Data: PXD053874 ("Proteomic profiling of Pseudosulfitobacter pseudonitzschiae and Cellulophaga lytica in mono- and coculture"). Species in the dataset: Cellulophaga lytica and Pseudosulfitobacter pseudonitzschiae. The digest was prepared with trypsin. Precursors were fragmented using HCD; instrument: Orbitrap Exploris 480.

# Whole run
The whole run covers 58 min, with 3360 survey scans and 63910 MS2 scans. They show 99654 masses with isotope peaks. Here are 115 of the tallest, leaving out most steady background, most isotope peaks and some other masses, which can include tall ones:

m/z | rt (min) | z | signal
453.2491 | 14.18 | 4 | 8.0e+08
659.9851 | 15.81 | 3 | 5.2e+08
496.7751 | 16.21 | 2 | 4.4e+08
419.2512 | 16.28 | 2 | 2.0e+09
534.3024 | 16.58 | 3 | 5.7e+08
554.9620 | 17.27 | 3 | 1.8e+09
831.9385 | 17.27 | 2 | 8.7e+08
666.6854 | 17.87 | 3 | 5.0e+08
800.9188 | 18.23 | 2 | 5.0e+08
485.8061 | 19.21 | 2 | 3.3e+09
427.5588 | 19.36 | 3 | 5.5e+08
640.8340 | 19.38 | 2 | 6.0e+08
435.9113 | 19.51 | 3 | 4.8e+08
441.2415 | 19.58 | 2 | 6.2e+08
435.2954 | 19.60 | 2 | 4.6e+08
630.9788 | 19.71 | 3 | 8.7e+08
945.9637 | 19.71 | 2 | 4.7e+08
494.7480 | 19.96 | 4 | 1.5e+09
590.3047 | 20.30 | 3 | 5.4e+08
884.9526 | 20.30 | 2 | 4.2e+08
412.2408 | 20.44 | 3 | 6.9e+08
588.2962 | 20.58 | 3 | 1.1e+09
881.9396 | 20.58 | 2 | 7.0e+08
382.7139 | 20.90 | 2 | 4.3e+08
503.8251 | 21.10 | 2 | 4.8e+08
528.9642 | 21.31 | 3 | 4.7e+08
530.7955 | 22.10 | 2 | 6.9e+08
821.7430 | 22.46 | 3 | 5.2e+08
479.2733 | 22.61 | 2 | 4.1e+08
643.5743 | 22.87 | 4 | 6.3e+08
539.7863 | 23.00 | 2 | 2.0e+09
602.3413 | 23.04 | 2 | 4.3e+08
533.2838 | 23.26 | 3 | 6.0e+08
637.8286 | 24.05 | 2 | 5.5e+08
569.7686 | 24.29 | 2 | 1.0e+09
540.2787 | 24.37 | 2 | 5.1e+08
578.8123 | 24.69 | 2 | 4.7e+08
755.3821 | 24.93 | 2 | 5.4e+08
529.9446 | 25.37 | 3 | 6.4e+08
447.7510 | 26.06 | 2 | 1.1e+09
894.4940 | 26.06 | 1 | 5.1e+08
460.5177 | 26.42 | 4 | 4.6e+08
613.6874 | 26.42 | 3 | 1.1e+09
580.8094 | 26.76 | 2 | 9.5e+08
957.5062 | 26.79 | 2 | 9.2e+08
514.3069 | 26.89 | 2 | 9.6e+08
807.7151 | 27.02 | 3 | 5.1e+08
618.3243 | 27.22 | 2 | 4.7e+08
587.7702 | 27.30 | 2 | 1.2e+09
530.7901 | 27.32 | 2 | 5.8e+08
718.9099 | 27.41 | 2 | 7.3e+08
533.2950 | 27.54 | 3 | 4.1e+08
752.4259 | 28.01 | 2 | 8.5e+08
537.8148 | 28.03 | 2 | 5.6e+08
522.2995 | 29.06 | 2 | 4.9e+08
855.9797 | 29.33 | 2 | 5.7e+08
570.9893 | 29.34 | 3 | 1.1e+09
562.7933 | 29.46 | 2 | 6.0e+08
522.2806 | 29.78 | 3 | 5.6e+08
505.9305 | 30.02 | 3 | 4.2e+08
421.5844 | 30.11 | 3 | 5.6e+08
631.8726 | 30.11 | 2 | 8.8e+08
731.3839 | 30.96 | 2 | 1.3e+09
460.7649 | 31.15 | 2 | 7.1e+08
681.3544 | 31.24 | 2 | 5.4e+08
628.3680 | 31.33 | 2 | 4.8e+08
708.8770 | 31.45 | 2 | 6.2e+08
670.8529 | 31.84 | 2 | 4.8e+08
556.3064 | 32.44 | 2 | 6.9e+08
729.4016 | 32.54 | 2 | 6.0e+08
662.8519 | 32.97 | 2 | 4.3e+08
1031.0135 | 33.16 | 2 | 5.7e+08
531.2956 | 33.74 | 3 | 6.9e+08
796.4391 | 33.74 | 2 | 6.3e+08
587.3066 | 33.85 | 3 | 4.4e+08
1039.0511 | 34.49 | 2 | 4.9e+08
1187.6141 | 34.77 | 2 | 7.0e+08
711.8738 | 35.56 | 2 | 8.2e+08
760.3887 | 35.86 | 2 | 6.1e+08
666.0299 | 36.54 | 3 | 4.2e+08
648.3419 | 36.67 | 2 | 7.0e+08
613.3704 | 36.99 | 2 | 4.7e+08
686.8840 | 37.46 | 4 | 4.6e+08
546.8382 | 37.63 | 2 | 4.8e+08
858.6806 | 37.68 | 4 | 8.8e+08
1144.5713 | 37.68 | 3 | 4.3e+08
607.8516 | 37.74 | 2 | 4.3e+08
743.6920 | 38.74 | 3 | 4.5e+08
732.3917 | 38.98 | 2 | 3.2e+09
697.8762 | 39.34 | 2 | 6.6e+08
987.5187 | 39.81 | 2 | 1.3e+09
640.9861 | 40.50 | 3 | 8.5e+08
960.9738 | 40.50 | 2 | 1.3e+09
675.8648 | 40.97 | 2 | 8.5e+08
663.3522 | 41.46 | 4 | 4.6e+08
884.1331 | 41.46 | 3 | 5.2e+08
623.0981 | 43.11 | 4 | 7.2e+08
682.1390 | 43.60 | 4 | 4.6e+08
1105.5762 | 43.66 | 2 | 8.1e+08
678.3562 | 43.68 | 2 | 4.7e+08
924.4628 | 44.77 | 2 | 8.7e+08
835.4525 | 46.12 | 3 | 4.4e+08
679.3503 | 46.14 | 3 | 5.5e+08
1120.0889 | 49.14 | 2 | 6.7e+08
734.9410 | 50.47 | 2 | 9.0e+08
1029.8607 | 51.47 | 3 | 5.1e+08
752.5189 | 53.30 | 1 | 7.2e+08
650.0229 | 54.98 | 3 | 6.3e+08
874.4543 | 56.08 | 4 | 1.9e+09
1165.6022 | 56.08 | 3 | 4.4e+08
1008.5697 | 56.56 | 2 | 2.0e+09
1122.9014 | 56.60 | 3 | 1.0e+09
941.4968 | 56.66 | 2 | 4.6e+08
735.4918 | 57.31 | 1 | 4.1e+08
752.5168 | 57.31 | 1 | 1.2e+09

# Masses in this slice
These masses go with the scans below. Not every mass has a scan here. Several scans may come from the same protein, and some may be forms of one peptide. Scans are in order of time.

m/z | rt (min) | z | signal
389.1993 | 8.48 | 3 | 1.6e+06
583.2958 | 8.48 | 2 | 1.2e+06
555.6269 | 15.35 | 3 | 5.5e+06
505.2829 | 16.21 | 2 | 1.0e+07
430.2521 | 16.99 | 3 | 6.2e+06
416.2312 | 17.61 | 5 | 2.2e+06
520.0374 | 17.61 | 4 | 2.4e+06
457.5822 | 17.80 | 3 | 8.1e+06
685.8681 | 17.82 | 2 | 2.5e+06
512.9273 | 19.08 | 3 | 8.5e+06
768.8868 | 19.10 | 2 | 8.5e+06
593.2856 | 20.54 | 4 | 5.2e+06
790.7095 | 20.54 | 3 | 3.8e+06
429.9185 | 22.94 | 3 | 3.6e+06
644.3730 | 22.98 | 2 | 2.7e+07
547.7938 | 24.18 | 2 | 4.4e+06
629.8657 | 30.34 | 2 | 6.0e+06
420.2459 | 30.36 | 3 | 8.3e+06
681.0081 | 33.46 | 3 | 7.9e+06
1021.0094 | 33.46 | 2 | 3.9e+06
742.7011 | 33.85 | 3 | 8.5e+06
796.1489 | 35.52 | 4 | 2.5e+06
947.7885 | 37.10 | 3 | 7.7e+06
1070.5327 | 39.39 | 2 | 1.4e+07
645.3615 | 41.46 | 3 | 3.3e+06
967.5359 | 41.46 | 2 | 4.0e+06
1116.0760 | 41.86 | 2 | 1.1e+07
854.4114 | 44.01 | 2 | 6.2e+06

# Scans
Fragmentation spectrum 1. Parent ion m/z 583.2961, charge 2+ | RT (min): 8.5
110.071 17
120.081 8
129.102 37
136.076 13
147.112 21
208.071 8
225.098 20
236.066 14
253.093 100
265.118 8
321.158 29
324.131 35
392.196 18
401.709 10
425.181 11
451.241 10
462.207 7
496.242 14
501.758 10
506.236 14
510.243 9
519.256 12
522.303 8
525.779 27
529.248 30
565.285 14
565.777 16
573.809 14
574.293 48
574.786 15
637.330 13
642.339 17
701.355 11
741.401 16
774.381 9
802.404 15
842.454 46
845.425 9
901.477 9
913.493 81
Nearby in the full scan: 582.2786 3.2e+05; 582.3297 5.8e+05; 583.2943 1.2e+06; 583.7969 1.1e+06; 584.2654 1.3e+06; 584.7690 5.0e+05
Suggested sequence: DHATVLHAC[+71.0371]K [90%]
Annotated peaks:
110.071 17 imm. H
120.081 8 ?
129.102 37 y1-18
136.076 13 ?
147.112 21 y1
208.071 8 ?
225.098 20 a2
236.066 14 ?
253.093 100 b2
265.118 8 ?
321.158 29 y2
324.131 35 b3
392.196 18 y3
401.709 10 ?
425.181 11 b4
451.241 10 ?
462.207 7 ?
496.242 14 ?
501.758 10 ?
506.236 14 b5-18
510.243 9 b9^2+
519.256 12 ?
522.303 8 ?
525.779 27 y9^2+
529.248 30 y4
565.285 14 ?
565.777 16 ?
573.809 14 ?
574.293 48 p-18^2+
574.786 15 p-17^2+
637.330 13 b6
642.339 17 y5
701.355 11 ?
741.401 16 y6
774.381 9 b7
802.404 15 ?
842.454 46 y7
845.425 9 b8
901.477 9 ?
913.493 81 y8

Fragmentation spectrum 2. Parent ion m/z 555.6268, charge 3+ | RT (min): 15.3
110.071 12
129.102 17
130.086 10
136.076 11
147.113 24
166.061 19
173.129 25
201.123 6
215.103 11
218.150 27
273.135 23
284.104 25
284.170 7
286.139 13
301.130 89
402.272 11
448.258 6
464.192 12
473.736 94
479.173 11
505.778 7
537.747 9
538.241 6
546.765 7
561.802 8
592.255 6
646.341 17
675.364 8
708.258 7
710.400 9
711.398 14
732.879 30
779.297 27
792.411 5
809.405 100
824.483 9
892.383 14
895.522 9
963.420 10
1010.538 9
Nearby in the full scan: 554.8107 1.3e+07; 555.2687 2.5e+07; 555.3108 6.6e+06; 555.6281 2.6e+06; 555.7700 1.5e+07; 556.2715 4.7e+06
Suggested sequence: TVDNLAETDKQFRK [90%]
Annotated peaks:
110.071 12 ?
129.102 17 y1-18
130.086 10 y1-17
136.076 11 ?
147.113 24 y1
166.061 19 ?
173.129 25 a2
201.123 6 b2
215.103 11 ?
218.150 27 ?
273.135 23 ?
284.104 25 ?
284.170 7 ?
286.139 13 ?
301.130 89 ?
402.272 11 ?
448.258 6 ?
464.192 12 ?
473.736 94 ?
479.173 11 ?
505.778 7 ?
537.747 9 ?
538.241 6 ?
546.765 7 ?
561.802 8 y9^2+
592.255 6 ?
646.341 17 ?
675.364 8 y11^2+
708.258 7 ?
710.400 9 ?
711.398 14 ?
732.879 30 y12^2+
779.297 27 ?
792.411 5 ?
809.405 100 ?
824.483 9 ?
892.383 14 ?
895.522 9 ?
963.420 10 ?
1010.538 9 ?
Apparently also in the isolation window: YHYEDAIAK, 2+, precursor 555.27. Ions: y2 (218.150), b2 (301.130), y4 (402.272), b3 (464.192), y6 (646.341), b6 (779.297), y7 (809.405), b7 (892.383), b8 (963.420)

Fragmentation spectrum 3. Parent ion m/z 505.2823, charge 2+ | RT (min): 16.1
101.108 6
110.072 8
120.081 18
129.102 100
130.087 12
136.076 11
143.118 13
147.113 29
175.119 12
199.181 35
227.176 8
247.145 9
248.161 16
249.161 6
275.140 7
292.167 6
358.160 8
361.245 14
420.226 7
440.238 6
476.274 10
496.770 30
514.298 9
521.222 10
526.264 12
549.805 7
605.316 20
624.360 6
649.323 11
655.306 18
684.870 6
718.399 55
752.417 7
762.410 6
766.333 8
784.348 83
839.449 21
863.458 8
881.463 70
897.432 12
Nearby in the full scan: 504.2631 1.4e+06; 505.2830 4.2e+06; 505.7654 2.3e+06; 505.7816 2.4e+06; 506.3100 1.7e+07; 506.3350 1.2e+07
Suggested sequence: KYIEDLTK [99%]
Annotated peaks:
101.108 6 a1
110.072 8 ?
120.081 18 ?
129.102 100 y1-18
130.087 12 y1-17
136.076 11 imm. Y
143.118 13 ?
147.113 29 y1
175.119 12 ?
199.181 35 ?
227.176 8 ?
247.145 9 ?
248.161 16 y2
249.161 6 ?
275.140 7 b2-17
292.167 6 b2
358.160 8 int(IED)
361.245 14 y3
420.226 7 ?
440.238 6 ?
476.274 10 y4
496.770 30 p-17^2+
514.298 9 ?
521.222 10 int(YIED)
526.264 12 ?
549.805 7 ?
605.316 20 y5
624.360 6 ?
649.323 11 b5
655.306 18 ?
684.870 6 ?
718.399 55 y6
752.417 7 ?
762.410 6 b6
766.333 8 ?
784.348 83 ?
839.449 21 ?
863.458 8 b7
881.463 70 y7
897.432 12 ?

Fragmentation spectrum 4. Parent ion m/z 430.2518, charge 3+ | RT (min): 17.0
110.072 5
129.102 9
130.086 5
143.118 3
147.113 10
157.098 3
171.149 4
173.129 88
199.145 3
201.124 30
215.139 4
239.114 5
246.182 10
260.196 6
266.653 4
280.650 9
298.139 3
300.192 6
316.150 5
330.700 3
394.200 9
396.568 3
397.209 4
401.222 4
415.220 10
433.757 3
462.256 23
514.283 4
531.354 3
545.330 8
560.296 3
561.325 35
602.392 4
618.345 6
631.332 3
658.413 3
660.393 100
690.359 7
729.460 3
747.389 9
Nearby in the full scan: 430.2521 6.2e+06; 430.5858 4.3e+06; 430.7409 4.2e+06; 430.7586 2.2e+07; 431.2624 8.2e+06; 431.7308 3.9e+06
Suggested sequence: THLAHAIGVEIK [90%]
Annotated peaks:
110.072 5 imm. H
129.102 9 y1-18
130.086 5 y1-17
143.118 3 ?
147.113 10 y1
157.098 3 ?
171.149 4 ?
173.129 88 ?
199.145 3 ?
201.124 30 ?
215.139 4 ?
239.114 5 b2
246.182 10 ?
260.196 6 y2
266.653 4 ?
280.650 9 b5^2+
298.139 3 ?
300.192 6 ?
316.150 5 ?
330.700 3 ?
394.200 9 ?
396.568 3 y11^3+
397.209 4 ?
401.222 4 b8^2+
415.220 10 ?
433.757 3 y8^2+
462.256 23 ?
514.283 4 ?
531.354 3 ?
545.330 8 y5
560.296 3 b5
561.325 35 ?
602.392 4 ?
618.345 6 ?
631.332 3 b6
658.413 3 y6
660.393 100 ?
690.359 7 ?
729.460 3 ?
747.389 9 ?
Apparently also in the isolation window: SIVVSEVK, 2+, precursor 430.76. Ions: b2 (201.124), y2 (246.182), b3 (300.192), y4 (462.256), y5 (561.325), y6 (660.393)

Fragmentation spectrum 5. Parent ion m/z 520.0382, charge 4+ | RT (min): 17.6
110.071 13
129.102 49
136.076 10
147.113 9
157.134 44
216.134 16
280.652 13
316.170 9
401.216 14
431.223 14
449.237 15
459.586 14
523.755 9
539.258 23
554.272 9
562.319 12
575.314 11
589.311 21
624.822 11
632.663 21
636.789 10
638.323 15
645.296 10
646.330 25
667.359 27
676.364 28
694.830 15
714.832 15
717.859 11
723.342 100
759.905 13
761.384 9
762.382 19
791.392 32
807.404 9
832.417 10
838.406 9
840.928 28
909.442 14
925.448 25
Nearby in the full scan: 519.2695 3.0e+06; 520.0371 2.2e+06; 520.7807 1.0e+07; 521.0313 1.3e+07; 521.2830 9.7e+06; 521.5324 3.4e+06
Suggested sequence: THLAHAIGVEIKDKYPER [90%]
Annotated peaks:
110.071 13 imm. H
129.102 49 ?
136.076 10 imm. Y
147.113 9 ?
157.134 44 ?
216.134 16 ?
280.652 13 b5^2+
316.170 9 b6^2+
401.216 14 y3
431.223 14 ?
449.237 15 ?
459.586 14 ?
523.755 9 ?
539.258 23 ?
554.272 9 ?
562.319 12 ?
575.314 11 ?
589.311 21 y9^2+
624.822 11 ?
632.663 21 ?
636.789 10 ?
638.323 15 ?
645.296 10 ?
646.330 25 ?
667.359 27 y11^2+
676.364 28 ?
694.830 15 ?
714.832 15 ?
717.859 11 ?
723.342 100 ?
759.905 13 ?
761.384 9 ?
762.382 19 ?
791.392 32 ?
807.404 9 y6
832.417 10 ?
838.406 9 ?
840.928 28 ?
909.442 14 ?
925.448 25 ?

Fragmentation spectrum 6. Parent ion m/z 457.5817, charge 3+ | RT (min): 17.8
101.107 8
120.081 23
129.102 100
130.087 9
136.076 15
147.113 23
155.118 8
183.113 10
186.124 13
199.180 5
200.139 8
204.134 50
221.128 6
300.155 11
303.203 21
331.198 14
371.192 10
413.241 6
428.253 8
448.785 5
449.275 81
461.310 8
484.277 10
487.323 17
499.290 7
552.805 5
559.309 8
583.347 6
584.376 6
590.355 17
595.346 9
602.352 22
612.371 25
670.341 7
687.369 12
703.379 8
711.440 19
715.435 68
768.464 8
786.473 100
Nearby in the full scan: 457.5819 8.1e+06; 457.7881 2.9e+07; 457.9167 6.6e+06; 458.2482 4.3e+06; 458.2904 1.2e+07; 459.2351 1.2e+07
Suggested sequence: FTQQYIESVKK [90%]
Annotated peaks:
101.107 8 imm. K
120.081 23 imm. F
129.102 100 y1-18
130.087 9 y1-17
136.076 15 imm. Y
147.113 23 y1
155.118 8 ?
183.113 10 ?
186.124 13 ?
199.180 5 ?
200.139 8 ?
204.134 50 ?
221.128 6 a2
300.155 11 ?
303.203 21 ?
331.198 14 ?
371.192 10 ?
413.241 6 ?
428.253 8 ?
448.785 5 ?
449.275 81 ?
461.310 8 y4
484.277 10 ?
487.323 17 ?
499.290 7 ?
552.805 5 y9-18^2+
559.309 8 ?
583.347 6 ?
584.376 6 ?
590.355 17 y5
595.346 9 ?
602.352 22 ?
612.371 25 ?
670.341 7 ?
687.369 12 ?
703.379 8 ?
711.440 19 ?
715.435 68 ?
768.464 8 ?
786.473 100 ?

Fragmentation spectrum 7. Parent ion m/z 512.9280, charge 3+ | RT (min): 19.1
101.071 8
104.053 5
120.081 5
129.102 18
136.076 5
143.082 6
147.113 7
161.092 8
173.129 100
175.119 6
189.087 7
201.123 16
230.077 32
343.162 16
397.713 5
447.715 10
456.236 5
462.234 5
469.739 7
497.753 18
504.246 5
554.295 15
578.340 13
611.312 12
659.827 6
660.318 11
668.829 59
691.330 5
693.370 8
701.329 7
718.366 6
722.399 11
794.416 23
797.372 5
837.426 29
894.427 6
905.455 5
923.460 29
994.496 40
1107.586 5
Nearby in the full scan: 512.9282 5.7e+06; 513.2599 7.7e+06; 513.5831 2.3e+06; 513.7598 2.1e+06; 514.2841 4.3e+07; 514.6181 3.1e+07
Compared with scan 2, the neutral mass is about 128.10 Da lighter. Shared peaks include that scan's b2. Shifted by that mass, divided by the ion's charge: that scan's y9^2+ to 497.753 (y8^2+ here), y11^2+ to 611.312 (y10^2+ here), y12^2+ to 668.829 (y11^2+ here).
Suggested sequence: TVDNLAETDKQFR [99%]
Annotated peaks:
101.071 8 imm. Q
104.053 5 ?
120.081 5 imm. F
129.102 18 ?
136.076 5 ?
143.082 6 ?
147.113 7 ?
161.092 8 ?
173.129 100 a2
175.119 6 y1
189.087 7 ?
201.123 16 b2
230.077 32 int(DN)
343.162 16 int(DNL)
397.713 5 y6^2+
447.715 10 ?
456.236 5 ?
462.234 5 y7^2+
469.739 7 ?
497.753 18 y8^2+
504.246 5 ?
554.295 15 y9^2+
578.340 13 y4
611.312 12 y10^2+
659.827 6 y11-18^2+
660.318 11 y11-17^2+
668.829 59 y11^2+
691.330 5 ?
693.370 8 y5
701.329 7 ?
718.366 6 y12^2+
722.399 11 ?
794.416 23 y6
797.372 5 ?
837.426 29 ?
894.427 6 ?
905.455 5 y7-18
923.460 29 y7
994.496 40 y8
1107.586 5 y9

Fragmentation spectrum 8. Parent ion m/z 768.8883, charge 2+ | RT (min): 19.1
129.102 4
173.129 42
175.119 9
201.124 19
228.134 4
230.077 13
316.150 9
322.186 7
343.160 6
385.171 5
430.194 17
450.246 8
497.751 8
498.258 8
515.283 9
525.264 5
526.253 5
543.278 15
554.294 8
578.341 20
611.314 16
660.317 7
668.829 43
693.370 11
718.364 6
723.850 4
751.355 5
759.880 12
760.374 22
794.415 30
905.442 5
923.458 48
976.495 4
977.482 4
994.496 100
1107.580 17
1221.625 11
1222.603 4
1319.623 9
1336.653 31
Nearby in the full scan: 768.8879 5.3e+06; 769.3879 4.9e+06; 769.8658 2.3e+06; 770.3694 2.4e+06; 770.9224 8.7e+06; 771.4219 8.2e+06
The same neutral mass as scan 7, in a different charge state and at about the same time. Recurring here: that scan's y7, y8, y8^2+, y9, y9^2+, y10^2+, y11^2+ and y12^2+.
Suggested sequence: TVDNLAETDKQFR [99%]
Annotated peaks:
129.102 4 ?
173.129 42 a2
175.119 9 y1
201.124 19 b2
228.134 4 int(NL)
230.077 13 int(DN)
316.150 9 b3
322.186 7 y2
343.160 6 int(DNL)
385.171 5 ?
430.194 17 b4
450.246 8 y3
497.751 8 y8^2+
498.258 8 ?
515.283 9 a5
525.264 5 b5-18
526.253 5 b5-17
543.278 15 b5
554.294 8 y9^2+
578.341 20 y4
611.314 16 y10^2+
660.317 7 y11-17^2+
668.829 43 y11^2+
693.370 11 y5
718.364 6 y12^2+
723.850 4 ?
751.355 5 ?
759.880 12 p-18^2+
760.374 22 p-17^2+
794.415 30 y6
905.442 5 y7-18
923.458 48 y7
976.495 4 ?
977.482 4 ?
994.496 100 y8
1107.580 17 y9
1221.625 11 y10
1222.603 4 ?
1319.623 9 y11-17
1336.653 31 y11

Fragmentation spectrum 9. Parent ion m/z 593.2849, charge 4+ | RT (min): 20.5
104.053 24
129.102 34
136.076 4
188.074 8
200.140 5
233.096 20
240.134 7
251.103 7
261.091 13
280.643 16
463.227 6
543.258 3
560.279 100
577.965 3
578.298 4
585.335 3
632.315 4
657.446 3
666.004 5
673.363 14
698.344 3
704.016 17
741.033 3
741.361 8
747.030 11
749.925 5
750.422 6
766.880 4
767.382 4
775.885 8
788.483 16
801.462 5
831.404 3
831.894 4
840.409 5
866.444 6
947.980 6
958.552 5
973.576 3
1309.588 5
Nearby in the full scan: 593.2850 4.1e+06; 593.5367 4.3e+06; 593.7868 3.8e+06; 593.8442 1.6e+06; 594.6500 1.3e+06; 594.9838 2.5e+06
Suggested sequence: MENTYGNREPFTEKIPSSNR [90%]
Annotated peaks:
104.053 24 imm. M
129.102 34 ?
136.076 4 imm. Y
188.074 8 ?
200.140 5 ?
233.096 20 a2
240.134 7 ?
251.103 7 ?
261.091 13 b2
280.643 16 y5^2+
463.227 6 y4
543.258 3 y5-17
560.279 100 y5
577.965 3 y15^3+
578.298 4 y15^3+ 13C
585.335 3 ?
632.315 4 y16^3+
657.446 3 ?
666.004 5 y17^3+
673.363 14 y6
698.344 3 ?
704.016 17 y18^3+
741.033 3 ?
741.361 8 ?
747.030 11 y19^3+
749.925 5 ?
750.422 6 ?
766.880 4 ?
767.382 4 ?
775.885 8 ?
788.483 16 ?
801.462 5 y7
831.404 3 ?
831.894 4 ?
840.409 5 ?
866.444 6 y15^2+
947.980 6 y16^2+
958.552 5 ?
973.576 3 ?
1309.588 5 ?

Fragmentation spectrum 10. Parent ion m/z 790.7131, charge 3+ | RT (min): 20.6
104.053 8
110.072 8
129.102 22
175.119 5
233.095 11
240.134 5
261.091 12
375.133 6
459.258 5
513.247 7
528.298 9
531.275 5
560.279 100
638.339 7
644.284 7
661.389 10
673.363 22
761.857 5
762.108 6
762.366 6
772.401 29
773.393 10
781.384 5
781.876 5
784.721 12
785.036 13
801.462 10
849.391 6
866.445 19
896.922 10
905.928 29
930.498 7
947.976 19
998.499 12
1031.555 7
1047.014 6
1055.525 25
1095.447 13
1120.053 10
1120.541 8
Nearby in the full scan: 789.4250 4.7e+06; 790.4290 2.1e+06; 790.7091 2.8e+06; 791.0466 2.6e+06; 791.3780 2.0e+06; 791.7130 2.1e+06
Same neutral mass as scan 9, in a different charge state and at about the same time. The peaks in common include scan 9's b2, y5, y6, y7, y15^2+ and y16^2+.
Suggested sequence: MENTYGNREPFTEKIPSSNR [99%]
Annotated peaks:
104.053 8 imm. M
110.072 8 ?
129.102 22 ?
175.119 5 y1
233.095 11 a2
240.134 5 ?
261.091 12 b2
375.133 6 b3
459.258 5 ?
513.247 7 ?
528.298 9 ?
531.275 5 ?
560.279 100 y5
638.339 7 y11^2+
644.284 7 ?
661.389 10 ?
673.363 22 y6
761.857 5 ?
762.108 6 ?
762.366 6 ?
772.401 29 y13-17^2+
773.393 10 ?
781.384 5 ?
781.876 5 ?
784.721 12 ?
785.036 13 p-17^3+
801.462 10 y7
849.391 6 b14^2+
866.445 19 y15^2+
896.922 10 b15-18^2+
905.928 29 b15^2+
930.498 7 y8
947.976 19 y16^2+
998.499 12 y17^2+
1031.555 7 y9
1047.014 6 y18-17^2+
1055.525 25 y18^2+
1095.447 13 b9
1120.053 10 y19^2+
1120.541 8 ?

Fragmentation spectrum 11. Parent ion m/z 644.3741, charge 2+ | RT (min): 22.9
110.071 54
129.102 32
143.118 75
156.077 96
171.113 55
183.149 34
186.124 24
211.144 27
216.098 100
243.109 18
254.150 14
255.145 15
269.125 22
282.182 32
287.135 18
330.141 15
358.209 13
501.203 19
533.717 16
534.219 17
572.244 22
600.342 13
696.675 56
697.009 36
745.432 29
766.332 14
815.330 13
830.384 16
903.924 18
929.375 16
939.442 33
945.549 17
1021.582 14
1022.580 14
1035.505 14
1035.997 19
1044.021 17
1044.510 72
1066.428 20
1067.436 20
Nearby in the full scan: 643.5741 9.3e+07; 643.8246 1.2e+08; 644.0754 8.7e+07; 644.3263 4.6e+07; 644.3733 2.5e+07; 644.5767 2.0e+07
Suggested sequence: ASLASIGSQIGKR [90%]
Annotated peaks:
110.071 54 ?
129.102 32 ?
143.118 75 ?
156.077 96 ?
171.113 55 ?
183.149 34 ?
186.124 24 ?
211.144 27 ?
216.098 100 ?
243.109 18 ?
254.150 14 b3-18
255.145 15 ?
269.125 22 ?
282.182 32 ?
287.135 18 ?
330.141 15 ?
358.209 13 ?
501.203 19 ?
533.717 16 ?
534.219 17 ?
572.244 22 ?
600.342 13 b7
696.675 56 ?
697.009 36 ?
745.432 29 y7
766.332 14 ?
815.330 13 ?
830.384 16 ?
903.924 18 ?
929.375 16 ?
939.442 33 ?
945.549 17 y9
1021.582 14 ?
1022.580 14 ?
1035.505 14 ?
1035.997 19 ?
1044.021 17 ?
1044.510 72 ?
1066.428 20 ?
1067.436 20 ?
Apparently also in the isolation window: VATNVPLAFKIDHVHNNEAGNSSH, 4+, precursor 643.58. Ions: y1 (156.077), b2 (171.113), y2 (243.109), y3 (330.141), y5 (501.203), y6 (572.244), y8 (815.330), y9 (929.375), y10 (1066.428)

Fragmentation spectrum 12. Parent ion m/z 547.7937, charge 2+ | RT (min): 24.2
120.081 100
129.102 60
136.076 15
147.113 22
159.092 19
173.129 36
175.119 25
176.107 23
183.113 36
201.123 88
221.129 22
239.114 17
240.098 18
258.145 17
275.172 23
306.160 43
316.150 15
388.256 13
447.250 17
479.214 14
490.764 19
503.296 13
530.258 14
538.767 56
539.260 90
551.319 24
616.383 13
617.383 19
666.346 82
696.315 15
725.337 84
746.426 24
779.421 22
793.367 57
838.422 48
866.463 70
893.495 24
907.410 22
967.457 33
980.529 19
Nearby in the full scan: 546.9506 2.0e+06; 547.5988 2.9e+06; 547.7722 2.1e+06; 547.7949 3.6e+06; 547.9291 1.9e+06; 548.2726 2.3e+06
Suggested sequence: EVSIDYIQK [99%]
Annotated peaks:
120.081 100 ?
129.102 60 y1-18
136.076 15 imm. Y
147.113 22 y1
159.092 19 ?
173.129 36 ?
175.119 25 ?
176.107 23 ?
183.113 36 ?
201.123 88 a2
221.129 22 ?
239.114 17 ?
240.098 18 ?
258.145 17 y2-17
275.172 23 y2
306.160 43 ?
316.150 15 b3
388.256 13 y3
447.250 17 ?
479.214 14 int(SIDY)
490.764 19 ?
503.296 13 ?
530.258 14 ?
538.767 56 ?
539.260 90 ?
551.319 24 y4
616.383 13 ?
617.383 19 ?
666.346 82 y5
696.315 15 ?
725.337 84 ?
746.426 24 ?
779.421 22 ?
793.367 57 ?
838.422 48 ?
866.463 70 y7
893.495 24 ?
907.410 22 ?
967.457 33 ?
980.529 19 ?

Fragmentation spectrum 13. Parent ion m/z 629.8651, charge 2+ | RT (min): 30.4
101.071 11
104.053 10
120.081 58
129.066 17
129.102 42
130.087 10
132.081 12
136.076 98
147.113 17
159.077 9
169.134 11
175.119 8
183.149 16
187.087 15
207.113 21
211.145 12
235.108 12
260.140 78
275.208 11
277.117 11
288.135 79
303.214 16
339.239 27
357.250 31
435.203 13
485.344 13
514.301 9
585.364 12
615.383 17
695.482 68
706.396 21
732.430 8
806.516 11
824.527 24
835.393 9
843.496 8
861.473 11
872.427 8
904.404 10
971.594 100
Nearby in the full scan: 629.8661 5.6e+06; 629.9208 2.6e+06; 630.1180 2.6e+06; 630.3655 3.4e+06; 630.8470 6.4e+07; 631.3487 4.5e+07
Suggested sequence: TWFEPIKPIK [99%]
Annotated peaks:
101.071 11 ?
104.053 10 ?
120.081 58 imm. F
129.066 17 ?
129.102 42 y1-18
130.087 10 y1-17
132.081 12 ?
136.076 98 ?
147.113 17 y1
159.077 9 ?
169.134 11 ?
175.119 8 ?
183.149 16 int(PI-28)
187.087 15 ?
207.113 21 ?
211.145 12 int(PI)
235.108 12 ?
260.140 78 a2
275.208 11 ?
277.117 11 int(FE)
288.135 79 b2
303.214 16 ?
339.239 27 y3-18
357.250 31 y3
435.203 13 b3
485.344 13 y4
514.301 9 ?
585.364 12 ?
615.383 17 ?
695.482 68 y6
706.396 21 ?
732.430 8 ?
806.516 11 y7-18
824.527 24 y7
835.393 9 ?
843.496 8 ?
861.473 11 ?
872.427 8 ?
904.404 10 ?
971.594 100 y8

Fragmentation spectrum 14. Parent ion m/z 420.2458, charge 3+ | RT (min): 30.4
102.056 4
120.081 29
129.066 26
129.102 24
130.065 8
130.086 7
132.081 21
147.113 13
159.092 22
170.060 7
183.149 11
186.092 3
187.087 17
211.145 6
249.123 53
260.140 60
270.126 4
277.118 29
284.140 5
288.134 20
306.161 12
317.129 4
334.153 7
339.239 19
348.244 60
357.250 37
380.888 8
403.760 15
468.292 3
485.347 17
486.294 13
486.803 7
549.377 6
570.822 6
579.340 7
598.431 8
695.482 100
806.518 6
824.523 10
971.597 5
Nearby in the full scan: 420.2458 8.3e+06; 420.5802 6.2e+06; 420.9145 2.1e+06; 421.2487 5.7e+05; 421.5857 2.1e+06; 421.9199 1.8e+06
Same neutral mass as scan 13, in a different charge state and at about the same time. Recurring here: scan 13's b2, y1, y3, y4, y6, y7 and y8.
Suggested sequence: TWFEPIKPIK [99%]
Annotated peaks:
102.056 4 imm. E
120.081 29 imm. F
129.066 26 ?
129.102 24 y1-18
130.065 8 ?
130.086 7 y1-17
132.081 21 ?
147.113 13 y1
159.092 22 imm. W
170.060 7 ?
183.149 11 int(PI-28)
186.092 3 ?
187.087 17 ?
211.145 6 int(PI)
249.123 53 int(FE-28)
260.140 60 a2
270.126 4 b2-18
277.118 29 int(FE)
284.140 5 ?
288.134 20 b2
306.161 12 int(WF-28)
317.129 4 ?
334.153 7 int(WF)
339.239 19 y3-18
348.244 60 y6^2+
357.250 37 y3
380.888 8 ?
403.760 15 y7-18^2+
468.292 3 ?
485.347 17 y4
486.294 13 ?
486.803 7 ?
549.377 6 int(PIKPI)
570.822 6 y9-17^2+
579.340 7 y9^2+
598.431 8 y5
695.482 100 y6
806.518 6 y7-18
824.523 10 y7
971.597 5 y8

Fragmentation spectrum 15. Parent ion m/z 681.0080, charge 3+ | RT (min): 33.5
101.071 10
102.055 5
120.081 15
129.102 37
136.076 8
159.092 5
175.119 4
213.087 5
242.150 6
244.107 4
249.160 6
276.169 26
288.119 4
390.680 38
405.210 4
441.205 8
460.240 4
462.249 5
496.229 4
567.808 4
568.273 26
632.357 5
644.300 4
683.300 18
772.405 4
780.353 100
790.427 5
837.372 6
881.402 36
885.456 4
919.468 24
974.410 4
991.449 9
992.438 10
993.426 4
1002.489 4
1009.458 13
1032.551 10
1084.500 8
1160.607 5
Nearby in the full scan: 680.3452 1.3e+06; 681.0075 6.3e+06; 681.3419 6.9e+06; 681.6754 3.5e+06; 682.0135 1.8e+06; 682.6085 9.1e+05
Suggested sequence: FKWGLSAELQTPDYETR [98%]
Annotated peaks:
101.071 10 imm. Q
102.055 5 imm. E
120.081 15 imm. F
129.102 37 ?
136.076 8 imm. Y
159.092 5 imm. W
175.119 4 y1
213.087 5 int(PD)
242.150 6 int(LQ)
244.107 4 int(WG)
249.160 6 ?
276.169 26 b2
288.119 4 int(SAE)
390.680 38 y6^2+
405.210 4 y3
441.205 8 y7^2+
460.240 4 b8^2+
462.249 5 b3
496.229 4 y8-18^2+
567.808 4 ?
568.273 26 y4
632.357 5 b5
644.300 4 ?
683.300 18 y5
772.405 4 ?
780.353 100 y6
790.427 5 b7
837.372 6 ?
881.402 36 y7
885.456 4 ?
919.468 24 b8
974.410 4 ?
991.449 9 y8-18
992.438 10 y8-17
993.426 4 ?
1002.489 4 ?
1009.458 13 y8
1032.551 10 b9
1084.500 8 ?
1160.607 5 b10

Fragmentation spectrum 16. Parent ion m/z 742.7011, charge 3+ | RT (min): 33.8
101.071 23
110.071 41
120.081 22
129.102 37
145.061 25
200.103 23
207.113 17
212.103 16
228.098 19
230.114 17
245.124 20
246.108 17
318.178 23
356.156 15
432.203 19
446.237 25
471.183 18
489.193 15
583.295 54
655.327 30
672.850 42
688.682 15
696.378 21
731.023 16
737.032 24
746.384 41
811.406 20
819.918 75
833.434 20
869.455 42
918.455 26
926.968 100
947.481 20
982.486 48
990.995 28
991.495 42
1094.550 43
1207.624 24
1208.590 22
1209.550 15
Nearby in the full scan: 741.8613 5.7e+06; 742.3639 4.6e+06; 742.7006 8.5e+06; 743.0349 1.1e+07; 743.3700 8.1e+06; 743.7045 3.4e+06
Suggested sequence: SGTQDVFFHIFNHLHQNGK [99%]
Annotated peaks:
101.071 23 imm. Q
110.071 41 imm. H
120.081 22 imm. F
129.102 37 y1-18
145.061 25 b2
200.103 23 ?
207.113 17 ?
212.103 16 int(TQ-18)
228.098 19 b3-18
230.114 17 int(TQ)
245.124 20 ?
246.108 17 b3
318.178 23 y3
356.156 15 b4-18
432.203 19 int(FFH)
446.237 25 y4
471.183 18 b5-18
489.193 15 b5
583.295 54 y5
655.327 30 ?
672.850 42 y11^2+
688.682 15 ?
696.378 21 y6
731.023 16 ?
737.032 24 ?
746.384 41 y12^2+
811.406 20 y13-17^2+
819.918 75 y13^2+
833.434 20 y7
869.455 42 y14^2+
918.455 26 y15-17^2+
926.968 100 y15^2+
947.481 20 y8
982.486 48 y16-17^2+
990.995 28 y16^2+
991.495 42 y16^2+ 13C
1094.550 43 y9
1207.624 24 y10
1208.590 22 ?
1209.550 15 ?

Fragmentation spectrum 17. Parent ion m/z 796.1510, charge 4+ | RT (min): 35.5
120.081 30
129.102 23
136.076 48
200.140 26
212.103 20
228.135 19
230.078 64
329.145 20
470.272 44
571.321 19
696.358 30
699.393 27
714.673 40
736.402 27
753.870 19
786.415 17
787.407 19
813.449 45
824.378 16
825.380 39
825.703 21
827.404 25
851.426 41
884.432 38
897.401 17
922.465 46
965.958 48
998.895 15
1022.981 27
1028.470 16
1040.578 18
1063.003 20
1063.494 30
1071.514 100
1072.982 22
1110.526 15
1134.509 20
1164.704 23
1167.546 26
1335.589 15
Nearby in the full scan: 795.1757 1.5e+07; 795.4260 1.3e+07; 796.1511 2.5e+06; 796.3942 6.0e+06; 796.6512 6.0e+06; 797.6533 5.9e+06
Suggested sequence: NIKIESQLNPNYNFDNFLEGDSNRLAR [90%]
Annotated peaks:
120.081 30 imm. F
129.102 23 ?
136.076 48 imm. Y
200.140 26 a2
212.103 20 int(NP)
228.135 19 b2
230.078 64 int(DN)
329.145 20 ?
470.272 44 ?
571.321 19 ?
696.358 30 y12^2+
699.393 27 y6-17
714.673 40 y18^3+
736.402 27 ?
753.870 19 y13^2+
786.415 17 ?
787.407 19 ?
813.449 45 b7
824.378 16 ?
825.380 39 ?
825.703 21 ?
827.404 25 y14^2+
851.426 41 ?
884.432 38 y15^2+
897.401 17 ?
922.465 46 ?
965.958 48 y16^2+
998.895 15 ?
1022.981 27 y17^2+
1028.470 16 ?
1040.578 18 b9
1063.003 20 y18-17^2+
1063.494 30 ?
1071.514 100 y18^2+
1072.982 22 ?
1110.526 15 ?
1134.509 20 ?
1164.704 23 ?
1167.546 26 ?
1335.589 15 ?

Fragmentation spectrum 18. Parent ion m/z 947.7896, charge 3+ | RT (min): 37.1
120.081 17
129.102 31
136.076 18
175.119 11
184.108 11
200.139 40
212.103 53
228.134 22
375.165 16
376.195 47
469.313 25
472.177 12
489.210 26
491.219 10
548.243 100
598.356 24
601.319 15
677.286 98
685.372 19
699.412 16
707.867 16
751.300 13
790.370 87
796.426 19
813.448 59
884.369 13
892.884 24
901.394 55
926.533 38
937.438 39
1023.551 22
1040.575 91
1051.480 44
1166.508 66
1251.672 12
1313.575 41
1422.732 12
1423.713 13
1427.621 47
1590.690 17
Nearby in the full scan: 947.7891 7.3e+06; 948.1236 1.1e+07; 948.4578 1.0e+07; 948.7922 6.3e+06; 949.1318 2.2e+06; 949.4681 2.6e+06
Compared with scan 17, the neutral mass is about 340.23 Da lighter. Shared peaks include that scan's b2, b7 and b9. Shifted by that mass, divided by the ion's charge: scan 17's y18^2+ to 901.394 (y15^2+ here).
Suggested sequence: NIKIESQLNPNYNFDNFLEGDSNR [99%]
Annotated peaks:
120.081 17 imm. F
129.102 31 ?
136.076 18 imm. Y
175.119 11 y1
184.108 11 int(NP-28)
200.139 40 a2
212.103 53 int(NP)
228.134 22 b2
375.165 16 int(PNY)
376.195 47 y3
469.313 25 b4
472.177 12 ?
489.210 26 int(NPNY)
491.219 10 y4
548.243 100 y5
598.356 24 b5
601.319 15 ?
677.286 98 y6
685.372 19 ?
699.412 16 ?
707.867 16 b12^2+
751.300 13 int(PNYNFD)
790.370 87 y7
796.426 19 b7-17
813.448 59 b7
884.369 13 ?
892.884 24 y15-17^2+
901.394 55 y15^2+
926.533 38 b8
937.438 39 y8
1023.551 22 b9-17
1040.575 91 b9
1051.480 44 y9
1166.508 66 y10
1251.672 12 b11
1313.575 41 y11
1422.732 12 ?
1423.713 13 ?
1427.621 47 y12
1590.690 17 y13

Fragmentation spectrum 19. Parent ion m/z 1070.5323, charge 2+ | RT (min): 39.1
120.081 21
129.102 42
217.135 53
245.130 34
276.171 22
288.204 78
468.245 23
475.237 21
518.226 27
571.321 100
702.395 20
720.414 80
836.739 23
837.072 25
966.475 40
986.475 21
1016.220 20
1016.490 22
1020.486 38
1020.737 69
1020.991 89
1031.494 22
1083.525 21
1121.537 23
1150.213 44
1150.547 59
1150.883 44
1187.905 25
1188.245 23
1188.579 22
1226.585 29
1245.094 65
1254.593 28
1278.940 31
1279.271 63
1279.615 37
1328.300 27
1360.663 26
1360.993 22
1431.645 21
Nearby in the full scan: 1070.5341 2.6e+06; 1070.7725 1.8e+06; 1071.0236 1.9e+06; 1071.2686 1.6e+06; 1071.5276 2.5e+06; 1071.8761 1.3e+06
Suggested sequence: LYRDGVEMPEEIIDYVAK [60%] or KENLVEYGFRLPAAM(+15.99)DNR as its M+1 isotope [15%] or something unlisted [25%]
The fragments do not clearly separate these candidates.
Annotated peaks under the best match:
120.081 21 ?
129.102 42 y1-18
217.135 53 ?
245.130 34 ?
276.171 22 ?
288.204 78 ?
468.245 23 ?
475.237 21 ?
518.226 27 ?
571.321 100 ?
702.395 20 ?
720.414 80 ?
836.739 23 ?
837.072 25 ?
966.475 40 ?
986.475 21 ?
1016.220 20 ?
1016.490 22 ?
1020.486 38 ?
1020.737 69 ?
1020.991 89 ?
1031.494 22 ?
1083.525 21 ?
1121.537 23 ?
1150.213 44 ?
1150.547 59 ?
1150.883 44 ?
1187.905 25 ?
1188.245 23 ?
1188.579 22 ?
1226.585 29 ?
1245.094 65 ?
1254.593 28 ?
1278.940 31 ?
1279.271 63 ?
1279.615 37 ?
1328.300 27 ?
1360.663 26 ?
1360.993 22 ?
1431.645 21 ?

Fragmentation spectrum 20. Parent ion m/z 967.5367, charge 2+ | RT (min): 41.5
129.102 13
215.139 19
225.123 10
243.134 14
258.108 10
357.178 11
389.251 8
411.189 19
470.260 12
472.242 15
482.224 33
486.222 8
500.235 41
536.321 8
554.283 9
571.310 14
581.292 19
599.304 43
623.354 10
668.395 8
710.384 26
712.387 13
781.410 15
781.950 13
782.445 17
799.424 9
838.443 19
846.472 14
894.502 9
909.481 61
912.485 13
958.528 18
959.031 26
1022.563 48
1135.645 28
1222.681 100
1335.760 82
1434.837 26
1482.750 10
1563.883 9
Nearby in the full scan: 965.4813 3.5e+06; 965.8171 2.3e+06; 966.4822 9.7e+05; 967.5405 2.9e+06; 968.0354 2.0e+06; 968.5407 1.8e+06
Suggested sequence: ELEGAVISLIAQSSFNKK [99%]
Annotated peaks:
129.102 13 y1-18
215.139 19 a2
225.123 10 b2-18
243.134 14 b2
258.108 10 int(EGA)
357.178 11 int(EGAV)
389.251 8 y3
411.189 19 b4-18
470.260 12 ?
472.242 15 a5
482.224 33 b5-18
486.222 8 ?
500.235 41 b5
536.321 8 y4
554.283 9 ?
571.310 14 a6
581.292 19 b6-18
599.304 43 b6
623.354 10 y5
668.395 8 ?
710.384 26 y6
712.387 13 b7
781.410 15 b8-18
781.950 13 y15^2+
782.445 17 y15^2+ 13C
799.424 9 b8
838.443 19 y7
846.472 14 y16^2+
894.502 9 b9-18
909.481 61 y8
912.485 13 ?
958.528 18 p-18^2+
959.031 26 p-17^2+
1022.563 48 y9
1135.645 28 y10
1222.681 100 y11
1335.760 82 y12
1434.837 26 y13
1482.750 10 ?
1563.883 9 ?

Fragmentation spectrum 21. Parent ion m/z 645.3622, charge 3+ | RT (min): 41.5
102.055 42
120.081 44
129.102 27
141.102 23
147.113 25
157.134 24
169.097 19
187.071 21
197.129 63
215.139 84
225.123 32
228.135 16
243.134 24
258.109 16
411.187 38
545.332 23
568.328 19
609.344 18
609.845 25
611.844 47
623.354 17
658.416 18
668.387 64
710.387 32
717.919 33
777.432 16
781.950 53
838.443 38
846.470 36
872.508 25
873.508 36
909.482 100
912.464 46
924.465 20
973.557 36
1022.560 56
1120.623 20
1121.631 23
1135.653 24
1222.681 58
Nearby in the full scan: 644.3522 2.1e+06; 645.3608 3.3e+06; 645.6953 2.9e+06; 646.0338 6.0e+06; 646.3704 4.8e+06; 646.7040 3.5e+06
The same neutral mass as scan 20, in a different charge state and at about the same time. Recurring here: that scan's y6, y7, y8, y9, y10, y11, y15^2+ and y16^2+.
Suggested sequence: ELEGAVISLIAQSSFNKK [99%]
Annotated peaks:
102.055 42 a1
120.081 44 imm. F
129.102 27 y1-18
141.102 23 ?
147.113 25 y1
157.134 24 ?
169.097 19 ?
187.071 21 int(EG)
197.129 63 ?
215.139 84 a2
225.123 32 b2-18
228.135 16 int(GAV)
243.134 24 b2
258.109 16 int(EGA)
411.187 38 b4-18
545.332 23 ?
568.328 19 y10^2+
609.344 18 ?
609.845 25 ?
611.844 47 y11^2+
623.354 17 y5
658.416 18 ?
668.387 64 y12^2+
710.387 32 y6
717.919 33 y13^2+
777.432 16 ?
781.950 53 y15^2+
838.443 38 y7
846.470 36 y16^2+
872.508 25 ?
873.508 36 ?
909.482 100 y8
912.464 46 ?
924.465 20 ?
973.557 36 ?
1022.560 56 y9
1120.623 20 ?
1121.631 23 ?
1135.653 24 y10
1222.681 58 y11

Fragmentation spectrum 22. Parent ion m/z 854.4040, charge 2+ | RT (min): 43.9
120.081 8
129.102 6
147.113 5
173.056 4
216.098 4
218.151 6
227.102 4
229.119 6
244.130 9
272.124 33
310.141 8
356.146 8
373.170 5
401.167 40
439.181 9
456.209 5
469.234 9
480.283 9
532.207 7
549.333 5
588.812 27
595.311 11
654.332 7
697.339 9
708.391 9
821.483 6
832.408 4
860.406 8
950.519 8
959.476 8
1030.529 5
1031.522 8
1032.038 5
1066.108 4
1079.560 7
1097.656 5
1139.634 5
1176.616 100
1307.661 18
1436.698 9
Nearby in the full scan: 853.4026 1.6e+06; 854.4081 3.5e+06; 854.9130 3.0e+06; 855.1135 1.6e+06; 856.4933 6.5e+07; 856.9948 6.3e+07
Suggested sequence: DGVEMPEEIIDYVAK [90%]
Annotated peaks:
120.081 8 ?
129.102 6 y1-18
147.113 5 y1
173.056 4 b2
216.098 4 ?
218.151 6 y2
227.102 4 int(PE)
229.119 6 int(VE)
244.130 9 a3
272.124 33 b3
310.141 8 ?
356.146 8 int(PEE)
373.170 5 a4
401.167 40 b4
439.181 9 ?
456.209 5 ?
469.234 9 int(PEEI)
480.283 9 y4
532.207 7 b5
549.333 5 ?
588.812 27 y10^2+
595.311 11 y5
654.332 7 y11^2+
697.339 9 int(PEEIID)
708.391 9 y6
821.483 6 y7
832.408 4 ?
860.406 8 ?
950.519 8 y8
959.476 8 ?
1030.529 5 ?
1031.522 8 ?
1032.038 5 ?
1066.108 4 ?
1079.560 7 y9
1097.656 5 ?
1139.634 5 ?
1176.616 100 y10
1307.661 18 y11
1436.698 9 y12

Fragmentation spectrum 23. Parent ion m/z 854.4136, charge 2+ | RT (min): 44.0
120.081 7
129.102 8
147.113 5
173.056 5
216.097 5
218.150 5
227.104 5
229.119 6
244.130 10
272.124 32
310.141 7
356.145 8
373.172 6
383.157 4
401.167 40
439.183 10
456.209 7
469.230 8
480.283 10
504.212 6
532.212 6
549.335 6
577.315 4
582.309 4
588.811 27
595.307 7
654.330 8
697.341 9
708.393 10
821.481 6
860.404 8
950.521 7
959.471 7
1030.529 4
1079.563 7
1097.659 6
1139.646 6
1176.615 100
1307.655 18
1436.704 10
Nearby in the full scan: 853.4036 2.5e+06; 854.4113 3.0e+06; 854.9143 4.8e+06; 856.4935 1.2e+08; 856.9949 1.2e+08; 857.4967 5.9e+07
The same precursor as scan 22 and at about the same time. Shared peaks include scan 22's y7, y8, y9, y10, y10^2+, y11, y11^2+ and y12.
Suggested sequence: DGVEMPEEIIDYVAK [99%]
Annotated peaks:
120.081 7 ?
129.102 8 y1-18
147.113 5 y1
173.056 5 b2
216.097 5 ?
218.150 5 y2
227.104 5 int(PE)
229.119 6 int(VE)
244.130 10 a3
272.124 32 b3
310.141 7 ?
356.145 8 int(PEE)
373.172 6 a4
383.157 4 b4-18
401.167 40 b4
439.183 10 ?
456.209 7 ?
469.230 8 int(PEEI)
480.283 10 y4
504.212 6 a5
532.212 6 b5
549.335 6 ?
577.315 4 ?
582.309 4 int(PEEII)
588.811 27 y10^2+
595.307 7 y5
654.330 8 y11^2+
697.341 9 int(PEEIID)
708.393 10 y6
821.481 6 y7
860.404 8 ?
950.521 7 y8
959.471 7 ?
1030.529 4 ?
1079.563 7 y9
1097.659 6 ?
1139.646 6 ?
1176.615 100 y10
1307.655 18 y11
1436.704 10 y12

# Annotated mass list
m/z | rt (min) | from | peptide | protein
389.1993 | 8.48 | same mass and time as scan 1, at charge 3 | DHATVLHAC[+71.0371]K | dnaA
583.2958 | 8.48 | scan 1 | DHATVLHAC[+71.0371]K | dnaA
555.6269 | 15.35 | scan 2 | TVDNLAETDKQFRK | dnaA
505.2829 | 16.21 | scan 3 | KYIEDLTK | dnaA
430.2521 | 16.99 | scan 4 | THLAHAIGVEIK | dnaA
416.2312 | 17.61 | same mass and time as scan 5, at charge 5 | THLAHAIGVEIKDKYPER | dnaA
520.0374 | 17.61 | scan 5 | THLAHAIGVEIKDKYPER | dnaA
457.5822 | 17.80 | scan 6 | FTQQYIESVKK | dnaA
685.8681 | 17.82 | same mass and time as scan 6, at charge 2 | FTQQYIESVKK | dnaA
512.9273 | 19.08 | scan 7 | TVDNLAETDKQFR | dnaA
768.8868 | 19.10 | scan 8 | TVDNLAETDKQFR | dnaA
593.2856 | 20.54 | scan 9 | MENTYGNREPFTEKIPSSNR | dnaA
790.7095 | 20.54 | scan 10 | MENTYGNREPFTEKIPSSNR | dnaA
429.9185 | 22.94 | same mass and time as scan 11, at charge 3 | ASLASIGSQIGKR | dnaA
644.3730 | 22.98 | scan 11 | ASLASIGSQIGKR | dnaA
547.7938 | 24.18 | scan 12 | EVSIDYIQK | dnaA
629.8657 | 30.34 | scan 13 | TWFEPIKPIK | dnaA
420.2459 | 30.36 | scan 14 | TWFEPIKPIK | dnaA
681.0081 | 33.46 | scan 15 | FKWGLSAELQTPDYETR | dnaA
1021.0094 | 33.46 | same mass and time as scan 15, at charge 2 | FKWGLSAELQTPDYETR | dnaA
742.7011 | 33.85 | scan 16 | SGTQDVFFHIFNHLHQNGK | dnaA
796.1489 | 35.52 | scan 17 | NIKIESQLNPNYNFDNFLEGDSNRLAR | dnaA
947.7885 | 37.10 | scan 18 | NIKIESQLNPNYNFDNFLEGDSNR | dnaA
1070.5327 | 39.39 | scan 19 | LYRDGVEMPEEIIDYVAK (uncertain) | dnaA, if the peptide is right
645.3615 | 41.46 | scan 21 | ELEGAVISLIAQSSFNKK | dnaA
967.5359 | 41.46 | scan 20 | ELEGAVISLIAQSSFNKK | dnaA
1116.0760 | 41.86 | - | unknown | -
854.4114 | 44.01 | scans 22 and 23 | DGVEMPEEIIDYVAK | dnaA

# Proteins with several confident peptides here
- Scans 1, 2, 3, 4, 5, 6, 7, 8, 9, 10, 11, 12, 13, 14, 15, 16, 17, 18, 20, 21, 22 and 23: 17 peptides of Chromosomal replication initiator protein DnaA (dnaA, F0REP4). These scans cover residues 27-36, 83-102, 132-158, 187-204, 214-224, 252-270, 294-310, 321-335, 343-360, 381-389 and 428-471 of its 474 residues. Scan 19 may belong here too.